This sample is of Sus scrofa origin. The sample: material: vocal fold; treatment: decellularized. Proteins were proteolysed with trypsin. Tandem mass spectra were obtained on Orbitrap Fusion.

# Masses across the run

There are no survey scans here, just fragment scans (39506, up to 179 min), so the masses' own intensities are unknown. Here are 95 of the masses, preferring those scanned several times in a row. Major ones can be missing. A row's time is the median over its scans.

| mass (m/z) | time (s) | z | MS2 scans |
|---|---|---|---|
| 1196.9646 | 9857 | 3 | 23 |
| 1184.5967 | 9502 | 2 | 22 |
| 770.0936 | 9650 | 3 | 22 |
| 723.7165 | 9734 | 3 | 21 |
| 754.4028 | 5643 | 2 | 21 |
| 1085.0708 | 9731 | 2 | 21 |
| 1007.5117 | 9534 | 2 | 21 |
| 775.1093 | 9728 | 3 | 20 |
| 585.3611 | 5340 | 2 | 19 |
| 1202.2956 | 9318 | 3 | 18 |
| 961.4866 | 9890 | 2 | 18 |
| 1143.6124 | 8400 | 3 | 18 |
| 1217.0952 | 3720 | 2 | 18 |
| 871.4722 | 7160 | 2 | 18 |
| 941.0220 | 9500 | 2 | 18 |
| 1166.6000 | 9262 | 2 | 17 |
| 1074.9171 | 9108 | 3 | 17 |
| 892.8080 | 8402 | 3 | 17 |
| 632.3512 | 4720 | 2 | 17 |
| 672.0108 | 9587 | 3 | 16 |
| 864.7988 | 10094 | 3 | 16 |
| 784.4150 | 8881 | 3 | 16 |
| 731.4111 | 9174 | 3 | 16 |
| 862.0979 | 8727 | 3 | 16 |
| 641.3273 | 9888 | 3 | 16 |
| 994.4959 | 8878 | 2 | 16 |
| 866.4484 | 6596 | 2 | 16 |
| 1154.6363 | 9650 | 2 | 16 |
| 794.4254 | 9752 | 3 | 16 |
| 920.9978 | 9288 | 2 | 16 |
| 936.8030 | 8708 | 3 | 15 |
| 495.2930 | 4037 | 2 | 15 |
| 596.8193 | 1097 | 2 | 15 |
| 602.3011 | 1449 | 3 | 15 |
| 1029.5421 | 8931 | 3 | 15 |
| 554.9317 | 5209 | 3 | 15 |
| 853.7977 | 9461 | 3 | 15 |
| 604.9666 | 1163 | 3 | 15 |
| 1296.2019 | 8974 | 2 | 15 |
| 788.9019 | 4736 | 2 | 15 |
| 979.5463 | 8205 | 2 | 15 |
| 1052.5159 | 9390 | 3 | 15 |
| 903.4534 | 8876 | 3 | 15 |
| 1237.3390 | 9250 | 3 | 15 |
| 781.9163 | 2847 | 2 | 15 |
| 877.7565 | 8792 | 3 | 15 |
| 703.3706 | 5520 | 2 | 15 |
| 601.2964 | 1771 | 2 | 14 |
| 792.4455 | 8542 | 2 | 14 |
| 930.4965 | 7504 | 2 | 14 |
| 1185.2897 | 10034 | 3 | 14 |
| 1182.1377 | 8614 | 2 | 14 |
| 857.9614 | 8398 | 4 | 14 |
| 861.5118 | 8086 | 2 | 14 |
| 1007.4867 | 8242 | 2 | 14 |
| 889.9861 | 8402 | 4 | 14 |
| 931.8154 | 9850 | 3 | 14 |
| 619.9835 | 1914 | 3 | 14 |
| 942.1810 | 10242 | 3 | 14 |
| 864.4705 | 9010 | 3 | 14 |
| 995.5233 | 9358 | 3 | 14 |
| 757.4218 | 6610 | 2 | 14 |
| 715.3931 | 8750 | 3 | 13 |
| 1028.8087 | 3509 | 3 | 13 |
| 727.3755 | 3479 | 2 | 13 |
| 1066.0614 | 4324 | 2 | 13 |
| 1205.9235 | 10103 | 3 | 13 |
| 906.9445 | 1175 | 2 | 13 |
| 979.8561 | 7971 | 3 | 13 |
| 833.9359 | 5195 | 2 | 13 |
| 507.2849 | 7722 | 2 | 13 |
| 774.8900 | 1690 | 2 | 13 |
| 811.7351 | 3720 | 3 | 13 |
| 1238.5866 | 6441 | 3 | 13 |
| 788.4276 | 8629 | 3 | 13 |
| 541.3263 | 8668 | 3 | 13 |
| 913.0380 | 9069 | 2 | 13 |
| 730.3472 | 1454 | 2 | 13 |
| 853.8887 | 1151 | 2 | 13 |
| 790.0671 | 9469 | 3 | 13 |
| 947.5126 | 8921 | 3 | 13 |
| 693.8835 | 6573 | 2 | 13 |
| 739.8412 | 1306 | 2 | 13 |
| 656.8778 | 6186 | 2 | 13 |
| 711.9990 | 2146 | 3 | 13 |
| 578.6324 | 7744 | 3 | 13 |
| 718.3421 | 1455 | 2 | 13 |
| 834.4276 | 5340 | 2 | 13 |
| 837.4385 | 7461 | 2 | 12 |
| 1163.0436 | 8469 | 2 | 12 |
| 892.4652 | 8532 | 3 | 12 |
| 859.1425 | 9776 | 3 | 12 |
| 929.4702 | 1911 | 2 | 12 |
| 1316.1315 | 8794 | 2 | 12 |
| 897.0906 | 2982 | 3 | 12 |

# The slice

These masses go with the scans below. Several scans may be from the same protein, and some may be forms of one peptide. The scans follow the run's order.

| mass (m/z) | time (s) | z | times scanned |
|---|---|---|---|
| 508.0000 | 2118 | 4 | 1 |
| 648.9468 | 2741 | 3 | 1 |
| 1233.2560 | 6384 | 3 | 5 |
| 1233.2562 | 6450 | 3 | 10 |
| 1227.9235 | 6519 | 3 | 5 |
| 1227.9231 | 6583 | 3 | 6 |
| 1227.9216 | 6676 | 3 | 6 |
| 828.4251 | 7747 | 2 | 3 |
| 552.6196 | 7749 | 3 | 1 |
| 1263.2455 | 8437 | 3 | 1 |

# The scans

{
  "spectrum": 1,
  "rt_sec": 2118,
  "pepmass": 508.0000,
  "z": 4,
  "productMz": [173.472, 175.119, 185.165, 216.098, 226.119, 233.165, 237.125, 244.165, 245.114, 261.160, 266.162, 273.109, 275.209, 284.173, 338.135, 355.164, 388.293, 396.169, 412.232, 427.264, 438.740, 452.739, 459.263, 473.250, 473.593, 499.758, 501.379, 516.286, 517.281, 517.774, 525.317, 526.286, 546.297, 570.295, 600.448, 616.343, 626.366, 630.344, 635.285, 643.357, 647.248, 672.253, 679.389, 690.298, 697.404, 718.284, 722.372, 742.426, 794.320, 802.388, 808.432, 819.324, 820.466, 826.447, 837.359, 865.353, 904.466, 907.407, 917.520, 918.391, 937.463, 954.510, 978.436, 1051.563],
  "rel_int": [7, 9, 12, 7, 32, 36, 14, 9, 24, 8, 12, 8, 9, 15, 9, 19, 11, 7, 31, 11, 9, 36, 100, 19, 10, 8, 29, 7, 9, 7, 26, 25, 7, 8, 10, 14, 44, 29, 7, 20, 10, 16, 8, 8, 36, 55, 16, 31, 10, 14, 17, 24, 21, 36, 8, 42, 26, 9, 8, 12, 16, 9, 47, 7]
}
Marked peaks: 284.173 -> y2 +HK | 412.232 -> y4 +GA | 525.317 -> y5 +L | 626.366 -> y6 +T | 697.404 -> y7 +A | 826.447 -> y8 +E | 954.510 -> y9 +Q | 1051.563 -> y10 +P | 526.286 -> y10^2 | 261.160 -> b2 +LF | 907.407 -> b8 | 978.436 -> b9 +A | 266.162 -> y2-H2O | 679.389 -> y7-H2O | 808.432 -> y8-H2O | 517.281 -> y10-H2O^2 | 517.774 -> y10-NH3^2 | 233.165 -> a2 | 226.119 -> internal GAP | 355.164 -> internal PQE
Leading candidate: LFSSHDYGAPQEATLGAHK [very high, 99%]
Source protein: peptidylprolyl isomerase (FKBP10, A0A8D1J7R8)

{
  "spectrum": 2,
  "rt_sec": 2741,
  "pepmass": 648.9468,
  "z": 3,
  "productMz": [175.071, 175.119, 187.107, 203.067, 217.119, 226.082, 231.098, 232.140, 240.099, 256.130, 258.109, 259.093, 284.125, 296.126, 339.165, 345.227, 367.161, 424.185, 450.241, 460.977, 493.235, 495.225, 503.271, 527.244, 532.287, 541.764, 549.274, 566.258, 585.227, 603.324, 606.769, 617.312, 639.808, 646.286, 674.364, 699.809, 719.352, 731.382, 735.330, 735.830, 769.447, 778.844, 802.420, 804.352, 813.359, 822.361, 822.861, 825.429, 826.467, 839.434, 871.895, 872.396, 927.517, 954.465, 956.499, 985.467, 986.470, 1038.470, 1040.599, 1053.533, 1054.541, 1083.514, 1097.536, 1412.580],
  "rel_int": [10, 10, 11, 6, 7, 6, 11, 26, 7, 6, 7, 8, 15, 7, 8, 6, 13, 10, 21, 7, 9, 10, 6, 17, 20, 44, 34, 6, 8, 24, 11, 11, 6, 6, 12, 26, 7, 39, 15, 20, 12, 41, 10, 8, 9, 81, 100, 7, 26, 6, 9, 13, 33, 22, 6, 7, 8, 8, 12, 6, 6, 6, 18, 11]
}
Marked peaks: 175.119 -> y1 +R | 232.140 -> y2 +G | 503.271 -> y4 +RD | 719.352 -> y6 +TD | 606.769 -> y10^2 | 699.809 -> y11^2 +W | 735.330 -> y12^2 +A | 778.844 -> y13^2 +S | 822.361 -> y14^2 +S | 871.895 -> y15^2 +V | 203.067 -> b2 +DS | 813.359 -> y14-H2O^2 | 284.125 -> b3-H2O | 175.071 -> a2 | 735.830 -> y12^2 isotope | 822.861 -> y14^2 isotope | 872.396 -> y15^2 isotope
Leading candidate: DSVSSAWNTYDTDRDGR [very high, 99%]
Source protein: Reticulocalbin-3 (RCN3, A0A8D1X3N0)

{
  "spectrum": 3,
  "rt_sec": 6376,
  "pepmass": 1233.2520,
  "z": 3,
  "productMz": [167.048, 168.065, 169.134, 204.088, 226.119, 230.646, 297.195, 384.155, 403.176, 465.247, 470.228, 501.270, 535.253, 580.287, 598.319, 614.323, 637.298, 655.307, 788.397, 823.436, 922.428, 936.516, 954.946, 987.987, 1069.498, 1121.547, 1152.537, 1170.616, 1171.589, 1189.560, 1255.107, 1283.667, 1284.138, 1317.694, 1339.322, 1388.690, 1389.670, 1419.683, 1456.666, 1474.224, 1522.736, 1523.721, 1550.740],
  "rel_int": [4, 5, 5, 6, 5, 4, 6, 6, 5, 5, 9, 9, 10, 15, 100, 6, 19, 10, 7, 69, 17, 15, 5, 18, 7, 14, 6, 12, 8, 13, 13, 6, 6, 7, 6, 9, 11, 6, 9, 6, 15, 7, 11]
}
Marked peaks: 501.270 -> y4 | 598.319 -> y5 +P | 823.436 -> y7 +PQ | 936.516 -> y8 +L | 1170.616 -> y10 +SF | 1317.694 -> y11 +F | 987.987 -> y18^2 | 1121.547 -> y21^2 +P[+15.9949]PG | 1255.107 -> y24^2 +P[+15.9949]PG | 1550.740 -> y31^2 | 655.307 -> b8 | 922.428 -> b11 +PP[+15.9949]G | 1189.560 -> b14 +P[+15.9949]PG | 1456.666 -> b17 +P[+15.9949]PG | 384.155 -> b5-H2O | 637.298 -> b8-H2O | 226.119 -> internal PQ | 535.253 -> internal PP[+15.9949]GP[+15.9949]PG
Leading candidate: TGDAGPVGPP[+15.9949]GP[+15.9949]PGP[+15.9949]PGP[+15.9949]PGPPSGGFDFSFLPQPPQEK [very low, 10%]; else TGDAGPVGP[+15.9949]PGPP[+15.9949]GP[+15.9949]PGP[+15.9949]PGPPSGGFDFSFLPQPPQEK [very low, 10%]; else TGDAGPVGP[+15.9949]PGP[+15.9949]PGPP[+15.9949]GP[+15.9949]PGPPSGGFDFSFLPQPPQEK [very low, 10%]; else TGDAGPVGP[+15.9949]PGP[+15.9949]PGP[+15.9949]PGPP[+15.9949]GPPSGGFDFSFLPQPPQEK [very low, 10%]
Localization is not certain.
Source protein: Collagen type I alpha 1 chain (COL1A1, A0A8D1NJM6), if the peptide is right

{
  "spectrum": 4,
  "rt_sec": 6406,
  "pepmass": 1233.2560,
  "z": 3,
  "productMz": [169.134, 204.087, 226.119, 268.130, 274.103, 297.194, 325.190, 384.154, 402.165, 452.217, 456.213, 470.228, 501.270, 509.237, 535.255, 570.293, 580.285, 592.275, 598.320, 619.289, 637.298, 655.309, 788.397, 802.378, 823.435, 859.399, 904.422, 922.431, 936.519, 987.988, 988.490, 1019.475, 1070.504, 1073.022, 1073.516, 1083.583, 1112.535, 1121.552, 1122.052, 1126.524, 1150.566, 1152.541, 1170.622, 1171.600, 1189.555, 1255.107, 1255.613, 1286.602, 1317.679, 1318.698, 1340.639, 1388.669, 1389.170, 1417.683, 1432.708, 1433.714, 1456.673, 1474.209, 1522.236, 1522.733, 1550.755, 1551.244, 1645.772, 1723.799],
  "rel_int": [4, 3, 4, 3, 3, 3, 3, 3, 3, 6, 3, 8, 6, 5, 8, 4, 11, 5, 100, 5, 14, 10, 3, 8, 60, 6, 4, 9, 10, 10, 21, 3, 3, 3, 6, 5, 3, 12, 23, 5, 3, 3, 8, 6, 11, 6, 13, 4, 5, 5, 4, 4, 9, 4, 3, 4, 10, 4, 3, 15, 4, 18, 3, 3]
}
Marked peaks: 501.270 -> y4 | 598.320 -> y5 +P | 823.435 -> y7 +PQ | 936.519 -> y8 +L | 1083.583 -> y9 +F | 1170.622 -> y10 +S | 1317.679 -> y11 +F | 1432.708 -> y12 +D | 987.988 -> y18^2 | 1073.022 -> y20^2 +P[+15.9949]G | 1121.552 -> y21^2 +P | 1255.107 -> y24^2 +PP[+15.9949]G | 1388.669 -> y27^2 +PP[+15.9949]G | 1522.236 -> y30^2 +PP[+15.9949]G | 1550.755 -> y31^2 +G | 274.103 -> b3 +TGD | 402.165 -> b5 +AG | 655.309 -> b8 +PVG | 922.431 -> b11 +PP[+15.9949]G | 1019.475 -> b12 +P | 1189.555 -> b14 +P[+15.9949]G | 1286.602 -> b15 +P | 1456.673 -> b17 +P[+15.9949]G | 1723.799 -> b20 +PP[+15.9949]G | 1112.535 -> y21-H2O^2 | 384.154 -> b5-H2O | 637.298 -> b8-H2O | 904.422 -> b11-H2O | 226.119 -> internal PQ | 268.130 -> internal GPP[+15.9949] | 325.190 -> internal AGPV | 452.217 -> internal PPQE | 509.237 -> internal P[+15.9949]GPPSG | 535.255 -> internal PP[+15.9949]GPP[+15.9949]G | 988.490 -> y18^2 isotope | 1073.516 -> y20^2 isotope | 1122.052 -> y21^2 isotope | 1255.613 -> y24^2 isotope | 1389.170 -> y27^2 isotope | 1433.714 -> y12 isotope
Leading candidate: TGDAGPVGPP[+15.9949]GPP[+15.9949]GPP[+15.9949]GPP[+15.9949]GPPSGGFDFSFLPQPPQEK [moderate, 65%]
Source protein: Collagen type I alpha 1 chain (COL1A1, A0A8D1NJM6), if the peptide is right

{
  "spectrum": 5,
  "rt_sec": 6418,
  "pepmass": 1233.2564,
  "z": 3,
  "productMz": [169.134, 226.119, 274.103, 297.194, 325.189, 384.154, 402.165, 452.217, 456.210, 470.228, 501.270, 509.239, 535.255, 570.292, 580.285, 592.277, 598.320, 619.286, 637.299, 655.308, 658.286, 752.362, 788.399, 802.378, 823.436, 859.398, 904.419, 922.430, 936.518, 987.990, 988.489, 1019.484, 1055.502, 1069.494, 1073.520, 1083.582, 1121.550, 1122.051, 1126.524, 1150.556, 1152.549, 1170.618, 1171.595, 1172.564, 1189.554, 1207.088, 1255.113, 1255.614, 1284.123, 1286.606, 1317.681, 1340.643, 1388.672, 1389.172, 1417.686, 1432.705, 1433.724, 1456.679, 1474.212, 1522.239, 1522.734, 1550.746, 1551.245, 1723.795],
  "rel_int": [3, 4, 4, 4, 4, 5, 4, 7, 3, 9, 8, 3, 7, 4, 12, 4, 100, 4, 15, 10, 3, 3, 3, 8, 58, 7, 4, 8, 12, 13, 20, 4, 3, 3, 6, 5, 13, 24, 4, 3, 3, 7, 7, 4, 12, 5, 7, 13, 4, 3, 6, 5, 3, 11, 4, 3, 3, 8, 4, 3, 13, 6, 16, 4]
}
Marked peaks: 501.270 -> y4 | 598.320 -> y5 +P | 823.436 -> y7 +PQ | 936.518 -> y8 +L | 1083.582 -> y9 +F | 1170.618 -> y10 +S | 1317.681 -> y11 +F | 1432.705 -> y12 +D | 987.990 -> y18^2 | 1121.550 -> y21^2 +PP[+15.9949]G | 1255.113 -> y24^2 +PP[+15.9949]G | 1388.672 -> y27^2 +PP[+15.9949]G | 1522.239 -> y30^2 +PP[+15.9949]G | 1550.746 -> y31^2 +G | 274.103 -> b3 +TGD | 402.165 -> b5 +AG | 655.308 -> b8 +PVG | 752.362 -> b9 +P | 922.430 -> b11 +P[+15.9949]G | 1019.484 -> b12 +P | 1189.554 -> b14 +P[+15.9949]G | 1286.606 -> b15 +P | 1456.679 -> b17 +P[+15.9949]G | 1723.795 -> b20 +PP[+15.9949]G | 384.154 -> b5-H2O | 637.299 -> b8-H2O | 904.419 -> b11-H2O | 226.119 -> internal PQ | 325.189 -> internal AGPV | 452.217 -> internal PPQE | 509.239 -> internal P[+15.9949]GPPSG | 535.255 -> internal PP[+15.9949]GPP[+15.9949]G | 988.489 -> y18^2 isotope | 1122.051 -> y21^2 isotope | 1255.614 -> y24^2 isotope | 1551.245 -> y31^2 isotope
Leading candidate: TGDAGPVGPP[+15.9949]GPP[+15.9949]GPP[+15.9949]GPP[+15.9949]GPPSGGFDFSFLPQPPQEK [low, 40%]
Source protein: Collagen type I alpha 1 chain (COL1A1, A0A8D1NJM6), if the peptide is right

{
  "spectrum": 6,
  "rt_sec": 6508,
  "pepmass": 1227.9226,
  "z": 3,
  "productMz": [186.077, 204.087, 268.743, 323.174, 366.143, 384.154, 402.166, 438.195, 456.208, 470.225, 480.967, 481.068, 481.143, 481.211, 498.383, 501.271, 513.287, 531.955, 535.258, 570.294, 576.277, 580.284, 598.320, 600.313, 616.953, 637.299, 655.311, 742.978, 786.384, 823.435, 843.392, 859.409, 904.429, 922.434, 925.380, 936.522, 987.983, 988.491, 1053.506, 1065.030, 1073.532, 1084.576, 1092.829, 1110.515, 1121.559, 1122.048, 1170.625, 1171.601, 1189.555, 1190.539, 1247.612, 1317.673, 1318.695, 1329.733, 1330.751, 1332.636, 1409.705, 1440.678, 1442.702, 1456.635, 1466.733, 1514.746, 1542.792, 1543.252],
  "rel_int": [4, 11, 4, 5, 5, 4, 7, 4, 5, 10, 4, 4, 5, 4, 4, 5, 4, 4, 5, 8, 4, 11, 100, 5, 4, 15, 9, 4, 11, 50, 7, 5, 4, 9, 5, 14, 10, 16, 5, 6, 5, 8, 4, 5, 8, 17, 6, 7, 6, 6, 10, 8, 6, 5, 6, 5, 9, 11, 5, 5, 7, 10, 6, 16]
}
Marked peaks: 501.271 -> y4 | 598.320 -> y5 +P | 823.435 -> y7 +PQ | 936.522 -> y8 +L | 1170.625 -> y10 +SF | 987.983 -> y18^2 | 1065.030 -> y20^2 +PG | 1121.559 -> y21^2 +P[+15.9949] | 402.166 -> b5 | 655.311 -> b8 +PVG | 922.434 -> b11 +PP[+15.9949]G | 1189.555 -> b14 +P[+15.9949]PG | 1440.678 -> b17 +PPG | 384.154 -> b5-H2O | 481.211 -> b6-H2O | 580.284 -> b7-H2O | 637.299 -> b8-H2O | 904.429 -> b11-H2O | 323.174 -> internal PQP | 535.258 -> internal PP[+15.9949]GP[+15.9949]PG | 988.491 -> y18^2 isotope
Leading candidate: TGDAGPVGPP[+15.9949]GP[+15.9949]PGPPGP[+15.9949]PGPPSGGFDFSFLPQPPQEK [very low, 15%]; else TGDAGPVGP[+15.9949]PGPP[+15.9949]GPPGP[+15.9949]PGPPSGGFDFSFLPQPPQEK [very low, 15%]
Localization is not certain.
Source protein: Collagen type I alpha 1 chain (COL1A1, A0A8D1NJM6), if the peptide is right

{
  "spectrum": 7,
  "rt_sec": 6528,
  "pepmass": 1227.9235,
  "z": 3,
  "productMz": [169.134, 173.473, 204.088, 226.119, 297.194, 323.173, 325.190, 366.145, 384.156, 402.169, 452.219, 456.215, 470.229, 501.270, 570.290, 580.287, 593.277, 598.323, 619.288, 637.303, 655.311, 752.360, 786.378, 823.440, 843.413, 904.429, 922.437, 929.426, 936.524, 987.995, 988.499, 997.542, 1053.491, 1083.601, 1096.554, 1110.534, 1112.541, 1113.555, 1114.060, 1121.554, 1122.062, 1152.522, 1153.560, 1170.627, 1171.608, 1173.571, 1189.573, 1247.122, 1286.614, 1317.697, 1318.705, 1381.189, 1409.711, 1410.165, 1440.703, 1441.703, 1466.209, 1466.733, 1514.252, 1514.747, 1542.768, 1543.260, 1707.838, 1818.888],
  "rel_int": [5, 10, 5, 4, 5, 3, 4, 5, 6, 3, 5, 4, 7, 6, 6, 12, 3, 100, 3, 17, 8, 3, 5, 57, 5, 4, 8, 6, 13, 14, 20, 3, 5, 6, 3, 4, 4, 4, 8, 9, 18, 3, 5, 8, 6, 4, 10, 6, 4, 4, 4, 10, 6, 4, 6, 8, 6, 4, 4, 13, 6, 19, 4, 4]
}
Marked peaks: 501.270 -> y4 | 598.323 -> y5 +P | 823.440 -> y7 +PQ | 936.524 -> y8 +L | 1083.601 -> y9 +F | 1170.627 -> y10 +S | 1317.697 -> y11 +F | 987.995 -> y18^2 | 1121.554 -> y21^2 +P[+15.9949]PG | 1247.122 -> y24^2 +PPG | 1514.252 -> y30^2 | 1542.768 -> y31^2 +G | 402.169 -> b5 | 655.311 -> b8 +PVG | 752.360 -> b9 +P | 922.437 -> b11 +P[+15.9949]G | 1189.573 -> b14 +PP[+15.9949]G | 1286.614 -> b15 +P | 1440.703 -> b17 +PG | 1112.541 -> y21-H2O^2 | 384.156 -> b5-H2O | 637.303 -> b8-H2O | 904.429 -> b11-H2O | 226.119 -> internal PQ | 323.173 -> internal PQP | 325.190 -> internal AGPV | 452.219 -> internal PPQE | 988.499 -> y18^2 isotope | 1122.062 -> y21^2 isotope | 1318.705 -> y11 isotope | 1441.703 -> b17 isotope | 1514.747 -> y30^2 isotope | 1543.260 -> y31^2 isotope
Leading candidate: TGDAGPVGPP[+15.9949]GPP[+15.9949]GPPGP[+15.9949]PGPPSGGFDFSFLPQPPQEK [very low, 15%]; else TGDAGPVGPP[+15.9949]GP[+15.9949]PGPPGPP[+15.9949]GPPSGGFDFSFLPQPPQEK [very low, 15%]
Localization is not certain.
Source protein: Collagen type I alpha 1 chain (COL1A1, A0A8D1NJM6), if the peptide is right

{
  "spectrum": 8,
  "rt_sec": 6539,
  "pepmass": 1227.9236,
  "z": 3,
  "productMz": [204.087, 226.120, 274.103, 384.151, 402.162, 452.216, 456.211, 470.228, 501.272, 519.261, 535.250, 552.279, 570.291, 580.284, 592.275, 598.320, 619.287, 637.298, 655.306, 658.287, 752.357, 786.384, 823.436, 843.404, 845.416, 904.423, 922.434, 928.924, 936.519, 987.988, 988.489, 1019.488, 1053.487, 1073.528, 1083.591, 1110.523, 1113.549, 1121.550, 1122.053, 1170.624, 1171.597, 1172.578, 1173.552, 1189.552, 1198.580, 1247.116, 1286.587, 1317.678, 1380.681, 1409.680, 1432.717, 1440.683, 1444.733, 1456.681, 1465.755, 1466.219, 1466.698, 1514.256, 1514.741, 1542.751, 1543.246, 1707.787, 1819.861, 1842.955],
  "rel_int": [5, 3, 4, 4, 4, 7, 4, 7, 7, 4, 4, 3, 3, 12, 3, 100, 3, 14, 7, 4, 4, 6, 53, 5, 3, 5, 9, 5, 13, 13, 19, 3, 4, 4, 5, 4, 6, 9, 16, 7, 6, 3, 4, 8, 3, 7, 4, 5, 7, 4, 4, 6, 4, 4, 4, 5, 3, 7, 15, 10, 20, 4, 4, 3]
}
Marked peaks: 501.272 -> y4 | 598.320 -> y5 +P | 823.436 -> y7 +PQ | 936.519 -> y8 +L | 1083.591 -> y9 +F | 1170.624 -> y10 +S | 1317.678 -> y11 +F | 1432.717 -> y12 +D | 987.988 -> y18^2 | 1121.550 -> y21^2 +PP[+15.9949]G | 1198.580 -> y23^2 +PG | 1247.116 -> y24^2 +P | 1380.681 -> y27^2 +PP[+15.9949]G | 1514.256 -> y30^2 +PP[+15.9949]G | 1542.751 -> y31^2 +G | 274.103 -> b3 +TGD | 402.162 -> b5 +AG | 655.306 -> b8 +PVG | 752.357 -> b9 +P | 922.434 -> b11 +P[+15.9949]G | 1019.488 -> b12 +P | 1189.552 -> b14 +P[+15.9949]G | 1286.587 -> b15 +P | 1440.683 -> b17 +PG | 1707.787 -> b20 +PP[+15.9949]G | 1456.681 -> y29-H2O^2 | 384.151 -> b5-H2O | 580.284 -> b7-H2O | 637.298 -> b8-H2O | 904.423 -> b11-H2O | 226.120 -> internal PQ | 452.216 -> internal PPQE | 519.261 -> internal PP[+15.9949]GPPG | 535.250 -> internal PP[+15.9949]GPP[+15.9949]G | 988.489 -> y18^2 isotope | 1122.053 -> y21^2 isotope | 1543.246 -> y31^2 isotope
Leading candidate: TGDAGPVGPP[+15.9949]GPP[+15.9949]GPPGPP[+15.9949]GPPSGGFDFSFLPQPPQEK [low, 45%]; else TGDAGPVGPP[+15.9949]GPP[+15.9949]GPP[+15.9949]GPPGPPSGGFDFSFLPQPPQEK [very low, 25%]
Localization is not certain.
Source protein: Collagen type I alpha 1 chain (COL1A1, A0A8D1NJM6), if the peptide is right

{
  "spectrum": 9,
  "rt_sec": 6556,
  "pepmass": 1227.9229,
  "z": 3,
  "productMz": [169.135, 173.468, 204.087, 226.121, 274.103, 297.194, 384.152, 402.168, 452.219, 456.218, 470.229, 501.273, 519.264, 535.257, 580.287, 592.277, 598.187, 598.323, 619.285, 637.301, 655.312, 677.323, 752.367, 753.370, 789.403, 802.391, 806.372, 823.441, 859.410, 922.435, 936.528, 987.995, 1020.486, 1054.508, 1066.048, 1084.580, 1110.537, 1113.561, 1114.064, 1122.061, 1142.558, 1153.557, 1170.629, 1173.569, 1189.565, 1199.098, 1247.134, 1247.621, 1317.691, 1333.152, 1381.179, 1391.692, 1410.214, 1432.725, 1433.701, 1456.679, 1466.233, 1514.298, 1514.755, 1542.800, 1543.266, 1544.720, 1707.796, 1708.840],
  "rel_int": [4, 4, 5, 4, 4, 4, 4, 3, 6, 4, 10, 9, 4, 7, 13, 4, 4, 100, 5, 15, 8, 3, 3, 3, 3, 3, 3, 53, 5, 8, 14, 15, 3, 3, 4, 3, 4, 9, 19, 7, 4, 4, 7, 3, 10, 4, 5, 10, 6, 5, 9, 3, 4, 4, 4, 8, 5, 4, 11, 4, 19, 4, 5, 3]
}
Marked peaks: 501.273 -> y4 | 598.323 -> y5 +P | 823.441 -> y7 +PQ | 936.528 -> y8 +L | 1170.629 -> y10 +SF | 1317.691 -> y11 +F | 1432.725 -> y12 +D | 987.995 -> y18^2 | 1113.561 -> y21^2 +PPG | 1247.134 -> y24^2 +P[+15.9949]PG | 274.103 -> b3 +TGD | 402.168 -> b5 +AG | 655.312 -> b8 +PVG | 752.367 -> b9 +P | 922.435 -> b11 +P[+15.9949]G | 1189.565 -> b14 +PP[+15.9949]G | 1456.679 -> b17 +P[+15.9949]PG | 1707.796 -> b20 +PPG | 384.152 -> b5-H2O | 580.287 -> b7-H2O | 637.301 -> b8-H2O | 226.121 -> internal PQ | 452.219 -> internal PPQE | 519.264 -> internal P[+15.9949]PGPPG | 535.257 -> internal PP[+15.9949]GPP[+15.9949]G | 1114.064 -> y21^2 isotope
Leading candidate: TGDAGPVGPP[+15.9949]GPP[+15.9949]GP[+15.9949]PGPPGPPSGGFDFSFLPQPPQEK [very low, 15%]; else TGDAGPVGPP[+15.9949]GP[+15.9949]PGPP[+15.9949]GPPGPPSGGFDFSFLPQPPQEK [very low, 15%]
Localization is not certain.
Source protein: Collagen type I alpha 1 chain (COL1A1, A0A8D1NJM6), if the peptide is right

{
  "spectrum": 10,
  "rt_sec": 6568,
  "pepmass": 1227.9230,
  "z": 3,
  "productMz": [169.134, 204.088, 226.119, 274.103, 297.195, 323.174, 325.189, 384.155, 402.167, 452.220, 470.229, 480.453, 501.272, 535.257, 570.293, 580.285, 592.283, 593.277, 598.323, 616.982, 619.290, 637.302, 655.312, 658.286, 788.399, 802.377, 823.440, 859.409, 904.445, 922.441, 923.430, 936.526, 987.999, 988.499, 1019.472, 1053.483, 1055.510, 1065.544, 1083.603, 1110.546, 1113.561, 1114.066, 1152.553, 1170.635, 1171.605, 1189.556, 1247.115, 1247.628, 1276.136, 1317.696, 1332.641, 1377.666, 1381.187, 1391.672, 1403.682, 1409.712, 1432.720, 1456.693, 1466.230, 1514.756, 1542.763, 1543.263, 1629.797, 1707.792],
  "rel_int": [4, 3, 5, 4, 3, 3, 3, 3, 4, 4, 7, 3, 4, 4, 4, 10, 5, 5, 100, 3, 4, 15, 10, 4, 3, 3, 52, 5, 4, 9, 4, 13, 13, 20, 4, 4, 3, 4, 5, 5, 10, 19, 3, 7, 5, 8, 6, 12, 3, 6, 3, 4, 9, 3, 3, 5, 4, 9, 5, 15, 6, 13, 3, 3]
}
Marked peaks: 501.272 -> y4 | 598.323 -> y5 +P | 823.440 -> y7 +PQ | 936.526 -> y8 +L | 1083.603 -> y9 +F | 1170.635 -> y10 +S | 1317.696 -> y11 +F | 1432.720 -> y12 +D | 987.999 -> y18^2 | 1113.561 -> y21^2 +PPG | 1247.115 -> y24^2 +P[+15.9949]PG | 1542.763 -> y31^2 | 274.103 -> b3 +TGD | 402.167 -> b5 +AG | 655.312 -> b8 +PVG | 922.441 -> b11 +PP[+15.9949]G | 1019.472 -> b12 +P | 1189.556 -> b14 +P[+15.9949]G | 1456.693 -> b17 +P[+15.9949]PG | 1707.792 -> b20 +PPG | 384.155 -> b5-H2O | 580.285 -> b7-H2O | 637.302 -> b8-H2O | 226.119 -> internal PQ | 323.174 -> internal PQP | 325.189 -> internal AGPV | 452.220 -> internal PPQE | 535.257 -> internal PP[+15.9949]GPP[+15.9949]G | 988.499 -> y18^2 isotope | 1114.066 -> y21^2 isotope | 1247.628 -> y24^2 isotope | 1543.263 -> y31^2 isotope
Leading candidate: TGDAGPVGPP[+15.9949]GPP[+15.9949]GP[+15.9949]PGPPGPPSGGFDFSFLPQPPQEK [very low, 20%]; else TGDAGPVGP[+15.9949]PGPP[+15.9949]GPP[+15.9949]GPPGPPSGGFDFSFLPQPPQEK [very low, 20%]
Localization is not certain.
Source protein: Collagen type I alpha 1 chain (COL1A1, A0A8D1NJM6), if the peptide is right

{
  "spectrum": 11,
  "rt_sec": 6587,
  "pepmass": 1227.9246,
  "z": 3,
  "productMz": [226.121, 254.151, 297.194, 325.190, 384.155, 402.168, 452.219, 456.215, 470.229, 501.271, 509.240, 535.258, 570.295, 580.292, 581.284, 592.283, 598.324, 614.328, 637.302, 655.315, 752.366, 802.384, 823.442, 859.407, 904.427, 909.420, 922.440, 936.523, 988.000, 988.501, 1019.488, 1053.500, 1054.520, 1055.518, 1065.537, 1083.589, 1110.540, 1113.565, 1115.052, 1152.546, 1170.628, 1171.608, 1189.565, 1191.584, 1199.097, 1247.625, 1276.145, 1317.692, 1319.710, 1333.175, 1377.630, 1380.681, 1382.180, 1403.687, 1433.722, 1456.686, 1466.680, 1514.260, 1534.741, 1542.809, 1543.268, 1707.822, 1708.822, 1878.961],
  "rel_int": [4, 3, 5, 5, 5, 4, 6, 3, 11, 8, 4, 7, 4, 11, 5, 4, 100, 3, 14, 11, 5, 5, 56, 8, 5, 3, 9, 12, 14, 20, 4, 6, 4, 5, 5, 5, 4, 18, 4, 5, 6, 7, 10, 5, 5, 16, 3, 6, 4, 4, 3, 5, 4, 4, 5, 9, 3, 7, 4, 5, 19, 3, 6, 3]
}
Marked peaks: 501.271 -> y4 | 598.324 -> y5 +P | 823.442 -> y7 +PQ | 936.523 -> y8 +L | 1083.589 -> y9 +F | 1170.628 -> y10 +S | 1317.692 -> y11 +F | 988.000 -> y18^2 | 1113.565 -> y21^2 +PPG | 1380.681 -> y27^2 | 1514.260 -> y30^2 +PP[+15.9949]G | 402.168 -> b5 | 655.315 -> b8 +PVG | 752.366 -> b9 +P | 922.440 -> b11 +P[+15.9949]G | 1019.488 -> b12 +P | 1189.565 -> b14 +P[+15.9949]G | 1456.686 -> b17 +PP[+15.9949]G | 1707.822 -> b20 +PPG | 384.155 -> b5-H2O | 637.302 -> b8-H2O | 904.427 -> b11-H2O | 226.121 -> internal PQ | 254.151 -> internal GPV | 325.190 -> internal AGPV | 452.219 -> internal PPQE | 535.258 -> internal PP[+15.9949]GPP[+15.9949]G | 988.501 -> y18^2 isotope | 1708.822 -> b20 isotope
Leading candidate: TGDAGPVGPP[+15.9949]GPP[+15.9949]GPP[+15.9949]GPPGPPSGGFDFSFLPQPPQEK [very low, 35%]
Source protein: Collagen type I alpha 1 chain (COL1A1, A0A8D1NJM6), if the peptide is right

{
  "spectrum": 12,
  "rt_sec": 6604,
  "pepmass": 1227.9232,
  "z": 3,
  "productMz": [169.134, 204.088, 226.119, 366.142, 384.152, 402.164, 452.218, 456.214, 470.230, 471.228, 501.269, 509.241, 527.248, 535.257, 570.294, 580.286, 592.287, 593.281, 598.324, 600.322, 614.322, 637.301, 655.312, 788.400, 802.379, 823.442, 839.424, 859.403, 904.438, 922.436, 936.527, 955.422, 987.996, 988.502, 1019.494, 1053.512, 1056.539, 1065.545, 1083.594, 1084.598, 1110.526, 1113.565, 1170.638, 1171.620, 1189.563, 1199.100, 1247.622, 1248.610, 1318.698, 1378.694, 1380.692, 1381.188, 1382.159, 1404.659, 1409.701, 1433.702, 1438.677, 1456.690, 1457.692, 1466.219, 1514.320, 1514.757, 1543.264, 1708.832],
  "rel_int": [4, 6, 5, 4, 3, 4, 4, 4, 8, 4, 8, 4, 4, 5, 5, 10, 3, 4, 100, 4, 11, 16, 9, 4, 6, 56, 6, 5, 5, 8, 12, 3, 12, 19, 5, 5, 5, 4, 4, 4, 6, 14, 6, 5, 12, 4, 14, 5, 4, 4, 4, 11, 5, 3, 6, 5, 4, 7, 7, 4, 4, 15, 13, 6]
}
Marked peaks: 501.269 -> y4 | 598.324 -> y5 +P | 823.442 -> y7 +PQ | 936.527 -> y8 +L | 1083.594 -> y9 +F | 1170.638 -> y10 +S | 987.996 -> y18^2 | 1113.565 -> y21^2 +PPG | 1380.692 -> y27^2 | 402.164 -> b5 | 655.312 -> b8 +PVG | 922.436 -> b11 +PP[+15.9949]G | 1019.494 -> b12 +P | 1189.563 -> b14 +P[+15.9949]G | 1456.690 -> b17 +P[+15.9949]PG | 1056.539 -> y20-NH3^2 | 384.152 -> b5-H2O | 580.286 -> b7-H2O | 637.301 -> b8-H2O | 904.438 -> b11-H2O | 1438.677 -> b17-H2O | 226.119 -> internal PQ | 452.218 -> internal PPQE | 535.257 -> internal PP[+15.9949]GPP[+15.9949]G | 988.502 -> y18^2 isotope | 1084.598 -> y9 isotope | 1381.188 -> y27^2 isotope | 1457.692 -> b17 isotope
Leading candidate: TGDAGPVGPP[+15.9949]GPP[+15.9949]GP[+15.9949]PGPPGPPSGGFDFSFLPQPPQEK [very low, 20%]; else TGDAGPVGP[+15.9949]PGPP[+15.9949]GPP[+15.9949]GPPGPPSGGFDFSFLPQPPQEK [very low, 20%]
Localization is not certain.
Source protein: Collagen type I alpha 1 chain (COL1A1, A0A8D1NJM6), if the peptide is right

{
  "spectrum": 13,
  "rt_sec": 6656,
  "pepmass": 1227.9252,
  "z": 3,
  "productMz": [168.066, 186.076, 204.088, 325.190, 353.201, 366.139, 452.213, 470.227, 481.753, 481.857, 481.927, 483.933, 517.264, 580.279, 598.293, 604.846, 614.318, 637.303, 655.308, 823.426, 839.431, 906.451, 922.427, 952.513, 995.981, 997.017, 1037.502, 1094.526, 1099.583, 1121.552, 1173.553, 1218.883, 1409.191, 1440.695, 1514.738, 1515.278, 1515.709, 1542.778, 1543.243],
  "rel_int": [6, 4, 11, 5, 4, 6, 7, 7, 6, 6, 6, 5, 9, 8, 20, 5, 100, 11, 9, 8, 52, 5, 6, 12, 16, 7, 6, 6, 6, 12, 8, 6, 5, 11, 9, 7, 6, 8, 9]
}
Marked peaks: 517.264 -> y4 | 614.318 -> y5 +P | 839.431 -> y7 +PQ | 952.513 -> y8 +L | 1099.583 -> y9 +F | 995.981 -> y18^2 | 1121.552 -> y21^2 +PPG | 1409.191 -> y28^2 | 598.293 -> b7 | 655.308 -> b8 +G | 922.427 -> b11 +PP[+15.9949]G | 1173.553 -> b14 +PPG | 1440.695 -> b17 +P[+15.9949]PG | 580.279 -> b7-H2O | 637.303 -> b8-H2O | 325.190 -> internal AGPV
Leading candidate: TGDAGPVGPP[+15.9949]GPPGP[+15.9949]PGPPGPPSGGFDFSFLPQPP[+15.9949]QEK [very low, 15%]; else TGDAGPVGP[+15.9949]PGPPGPP[+15.9949]GPPGPPSGGFDFSFLPQPP[+15.9949]QEK [very low, 15%]
Localization is not certain.
Source protein: Collagen type I alpha 1 chain (COL1A1, A0A8D1NJM6), if the peptide is right

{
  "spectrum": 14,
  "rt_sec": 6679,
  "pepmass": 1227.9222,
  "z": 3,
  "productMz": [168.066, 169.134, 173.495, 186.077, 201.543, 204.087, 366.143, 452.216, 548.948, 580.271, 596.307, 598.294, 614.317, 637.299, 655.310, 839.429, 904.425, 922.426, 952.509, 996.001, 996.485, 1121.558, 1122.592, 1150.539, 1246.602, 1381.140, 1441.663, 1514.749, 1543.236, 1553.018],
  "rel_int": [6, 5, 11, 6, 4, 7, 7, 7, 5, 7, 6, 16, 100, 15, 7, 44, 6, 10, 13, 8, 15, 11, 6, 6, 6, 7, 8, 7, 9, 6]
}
Marked peaks: 614.317 -> y5 | 839.429 -> y7 +PQ | 952.509 -> y8 +L | 1121.558 -> y21^2 | 598.294 -> b7 | 655.310 -> b8 +G | 922.426 -> b11 +PP[+15.9949]G | 596.307 -> y5-H2O | 580.271 -> b7-H2O | 637.299 -> b8-H2O | 904.425 -> b11-H2O
Leading candidate: TGDAGPVGPP[+15.9949]GP[+15.9949]PGPPGPPGPPSGGFDFSFLPQP[+15.9949]PQEK [very low, 10%]; else TGDAGPVGP[+15.9949]PGPP[+15.9949]GPPGPPGPPSGGFDFSFLPQP[+15.9949]PQEK [very low, 10%]; else TGDAGPVGP[+15.9949]PGPPGPP[+15.9949]GPPGPPSGGFDFSFLPQP[+15.9949]PQEK [very low, 10%]
Localization is not certain.
Source protein: Collagen type I alpha 1 chain (COL1A1, A0A8D1NJM6), if the peptide is right

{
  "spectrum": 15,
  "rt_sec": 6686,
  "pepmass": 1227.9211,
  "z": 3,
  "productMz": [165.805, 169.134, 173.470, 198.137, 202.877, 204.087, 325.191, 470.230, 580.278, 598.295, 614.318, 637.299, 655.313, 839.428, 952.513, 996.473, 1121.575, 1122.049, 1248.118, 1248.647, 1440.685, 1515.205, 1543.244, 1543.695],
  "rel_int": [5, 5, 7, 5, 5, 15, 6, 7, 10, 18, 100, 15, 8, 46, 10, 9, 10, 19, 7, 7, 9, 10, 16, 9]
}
Marked peaks: 614.318 -> y5 | 839.428 -> y7 +PQ | 952.513 -> y8 +L | 598.295 -> b7 | 655.313 -> b8 +G | 1440.685 -> b17 | 580.278 -> b7-H2O | 637.299 -> b8-H2O | 325.191 -> internal AGPV
Leading candidate: TGDAGPVGPP[+15.9949]GPP[+15.9949]GPPGPPGPPSGGFDFSFLPQP[+15.9949]PQEK [very low, 15%]; else TGDAGPVGPP[+15.9949]GPPGPP[+15.9949]GPPGPPSGGFDFSFLPQP[+15.9949]PQEK [very low, 15%]
Localization is not certain.
Source protein: Collagen type I alpha 1 chain (COL1A1, A0A8D1NJM6), if the peptide is right

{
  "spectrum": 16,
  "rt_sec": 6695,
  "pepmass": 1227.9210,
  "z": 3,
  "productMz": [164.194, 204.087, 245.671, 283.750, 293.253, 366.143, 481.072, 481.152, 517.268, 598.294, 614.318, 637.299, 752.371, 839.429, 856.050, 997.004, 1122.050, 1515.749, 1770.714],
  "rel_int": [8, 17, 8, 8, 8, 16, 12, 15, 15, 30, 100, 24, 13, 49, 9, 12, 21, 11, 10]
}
Marked peaks: 517.268 -> y4 | 614.318 -> y5 +P | 839.429 -> y7 +PQ | 598.294 -> b7 | 752.371 -> b9 +GP | 637.299 -> b8-H2O
Leading candidate: TGDAGPVGPP[+15.9949]GPP[+15.9949]GPPGPPGPPSGGFDFSFLPQPP[+15.9949]QEK [very low, 10%]; else TGDAGPVGPP[+15.9949]GPPGPP[+15.9949]GPPGPPSGGFDFSFLPQPP[+15.9949]QEK [very low, 10%]; else TGDAGPVGPP[+15.9949]GPPGPPGPP[+15.9949]GPPSGGFDFSFLPQPP[+15.9949]QEK [very low, 10%]
Localization is not certain.
Source protein: Collagen type I alpha 1 chain (COL1A1, A0A8D1NJM6), if the peptide is right

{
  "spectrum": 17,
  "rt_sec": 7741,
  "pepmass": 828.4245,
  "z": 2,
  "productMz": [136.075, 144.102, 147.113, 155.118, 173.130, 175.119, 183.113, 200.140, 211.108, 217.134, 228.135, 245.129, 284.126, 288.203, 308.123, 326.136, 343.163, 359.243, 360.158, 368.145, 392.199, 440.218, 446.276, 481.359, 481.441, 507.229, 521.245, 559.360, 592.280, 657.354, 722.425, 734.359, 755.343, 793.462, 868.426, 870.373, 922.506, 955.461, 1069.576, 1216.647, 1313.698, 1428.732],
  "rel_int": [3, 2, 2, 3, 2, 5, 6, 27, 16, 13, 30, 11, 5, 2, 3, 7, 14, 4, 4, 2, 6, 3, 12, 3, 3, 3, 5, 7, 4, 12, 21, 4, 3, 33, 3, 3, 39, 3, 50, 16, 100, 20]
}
Marked peaks: 175.119 -> y1 +R | 288.203 -> y2 +L | 359.243 -> y3 +A | 446.276 -> y4 +S | 559.360 -> y5 +I | 722.425 -> y6 +Y | 793.462 -> y7 +A | 922.506 -> y8 +E | 1069.576 -> y9 +F | 1216.647 -> y10 +F | 1313.698 -> y11 +P | 657.354 -> y11^2 | 1428.732 -> y12 +D | 228.135 -> b2 +NL | 343.163 -> b3 +D | 440.218 -> b4 +P | 734.359 -> b6 +FF | 211.108 -> b2-NH3 | 326.136 -> b3-NH3 | 200.140 -> a2 | 217.134 -> internal PF-CO | 245.129 -> internal PF | 360.158 -> internal DPF | 392.199 -> internal PFF | 507.229 -> internal DPFF | 521.245 -> internal PFFE | 592.280 -> internal PFFEA | 755.343 -> internal PFFEAY | 136.075 -> imm Y
Leading candidate: NLDPFFEAYISALR [very high, 99%]
Source protein: Keratin 8 (KRT4, A0A8D1ZQ85) (or a close relative)

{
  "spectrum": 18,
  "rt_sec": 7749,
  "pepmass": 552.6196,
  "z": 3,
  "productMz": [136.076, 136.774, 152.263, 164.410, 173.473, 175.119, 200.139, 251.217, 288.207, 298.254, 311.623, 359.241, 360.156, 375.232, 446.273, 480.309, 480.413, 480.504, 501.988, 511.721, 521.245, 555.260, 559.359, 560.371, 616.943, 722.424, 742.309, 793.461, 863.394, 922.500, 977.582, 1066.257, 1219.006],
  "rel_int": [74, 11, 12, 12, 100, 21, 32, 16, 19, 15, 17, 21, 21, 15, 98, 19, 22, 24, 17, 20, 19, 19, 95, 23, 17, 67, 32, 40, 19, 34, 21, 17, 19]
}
Same neutral mass as scan 17, in a different charge state and at about the same time. The peaks in common include scan 17's y1, y2, y3, y4, y5, y6, y7 and y8.
Marked peaks: 175.119 -> y1 +R | 288.207 -> y2 +L | 359.241 -> y3 +A | 446.273 -> y4 +S | 559.359 -> y5 +I | 722.424 -> y6 +Y | 793.461 -> y7 +A | 922.500 -> y8 +E | 863.394 -> b7 | 200.139 -> a2 | 360.156 -> internal DPF | 136.076 -> imm Y
Leading candidate: NLDPFFEAYISALR [very high, 99%]
Source protein: Keratin 8 (KRT4, A0A8D1ZQ85) (or a close relative)

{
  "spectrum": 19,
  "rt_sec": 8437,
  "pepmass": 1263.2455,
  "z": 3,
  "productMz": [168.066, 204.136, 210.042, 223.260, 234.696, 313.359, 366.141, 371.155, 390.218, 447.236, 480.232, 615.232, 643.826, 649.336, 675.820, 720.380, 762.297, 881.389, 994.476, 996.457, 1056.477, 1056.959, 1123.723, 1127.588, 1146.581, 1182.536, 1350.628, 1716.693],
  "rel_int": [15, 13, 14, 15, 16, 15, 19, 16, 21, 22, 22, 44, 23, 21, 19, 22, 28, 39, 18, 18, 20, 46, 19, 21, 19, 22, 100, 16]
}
Marked peaks: 204.136 -> y2 +GK | 390.218 -> y3 +W | 447.236 -> y4 +G | 649.336 -> y6 +TT | 720.380 -> y7 +A | 881.389 -> y8 +C[+58.0055] | 994.476 -> y9 +L | 1182.536 -> y11 +GM | 1350.628 -> y13 +PA | 675.820 -> y13^2 | 1056.477 -> y20^2 | 1127.588 -> b11-H2O | 615.232 -> internal PSADED
Leading candidate: LATPAQFSETVSAVC[+58.0055]LPSADEDFPAGMLC[+58.0055]ATTGWGK [high, 90%]
Source protein: Chymotrypsinogen B (P00767, Bos taurus), a common contaminant

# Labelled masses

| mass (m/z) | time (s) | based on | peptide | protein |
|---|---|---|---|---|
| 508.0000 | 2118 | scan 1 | LFSSHDYGAPQEATLGAHK | FKBP10 |
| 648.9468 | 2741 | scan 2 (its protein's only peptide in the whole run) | DSVSSAWNTYDTDRDGR | RCN3 (rests on one peptide) |
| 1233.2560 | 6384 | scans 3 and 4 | TGDAGPVGPP[+15.9949]GPP[+15.9949]GPP[+15.9949]GPP[+15.9949]GPPSGGFDFSFLPQPPQEK (uncertain) | COL1A1, if the peptide is right |
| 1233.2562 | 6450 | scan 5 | TGDAGPVGPP[+15.9949]GPP[+15.9949]GPP[+15.9949]GPP[+15.9949]GPPSGGFDFSFLPQPPQEK (only a guess) | COL1A1, if the peptide is right |
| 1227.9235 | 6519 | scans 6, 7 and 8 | TGDAGPVGPP[+15.9949]GPP[+15.9949]GPPGPP[+15.9949]GPPSGGFDFSFLPQPPQEK (only a guess) | COL1A1, if the peptide is right |
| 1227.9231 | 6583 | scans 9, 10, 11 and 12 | TGDAGPVGPP[+15.9949]GPP[+15.9949]GPP[+15.9949]GPPGPPSGGFDFSFLPQPPQEK (only a guess) | COL1A1, if the peptide is right |
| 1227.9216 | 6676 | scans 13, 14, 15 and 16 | TGDAGPVGPP[+15.9949]GPP[+15.9949]GPPGPPGPPSGGFDFSFLPQP[+15.9949]PQEK (only a guess) | COL1A1, if the peptide is right |
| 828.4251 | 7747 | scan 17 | NLDPFFEAYISALR | KRT4 (or a close relative) |
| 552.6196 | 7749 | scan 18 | NLDPFFEAYISALR | KRT4 (or a close relative) |
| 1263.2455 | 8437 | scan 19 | LATPAQFSETVSAVC[+58.0055]LPSADEDFPAGMLC[+58.0055]ATTGWGK | Chymotrypsinogen B (P00767) of Bos taurus, a contaminant |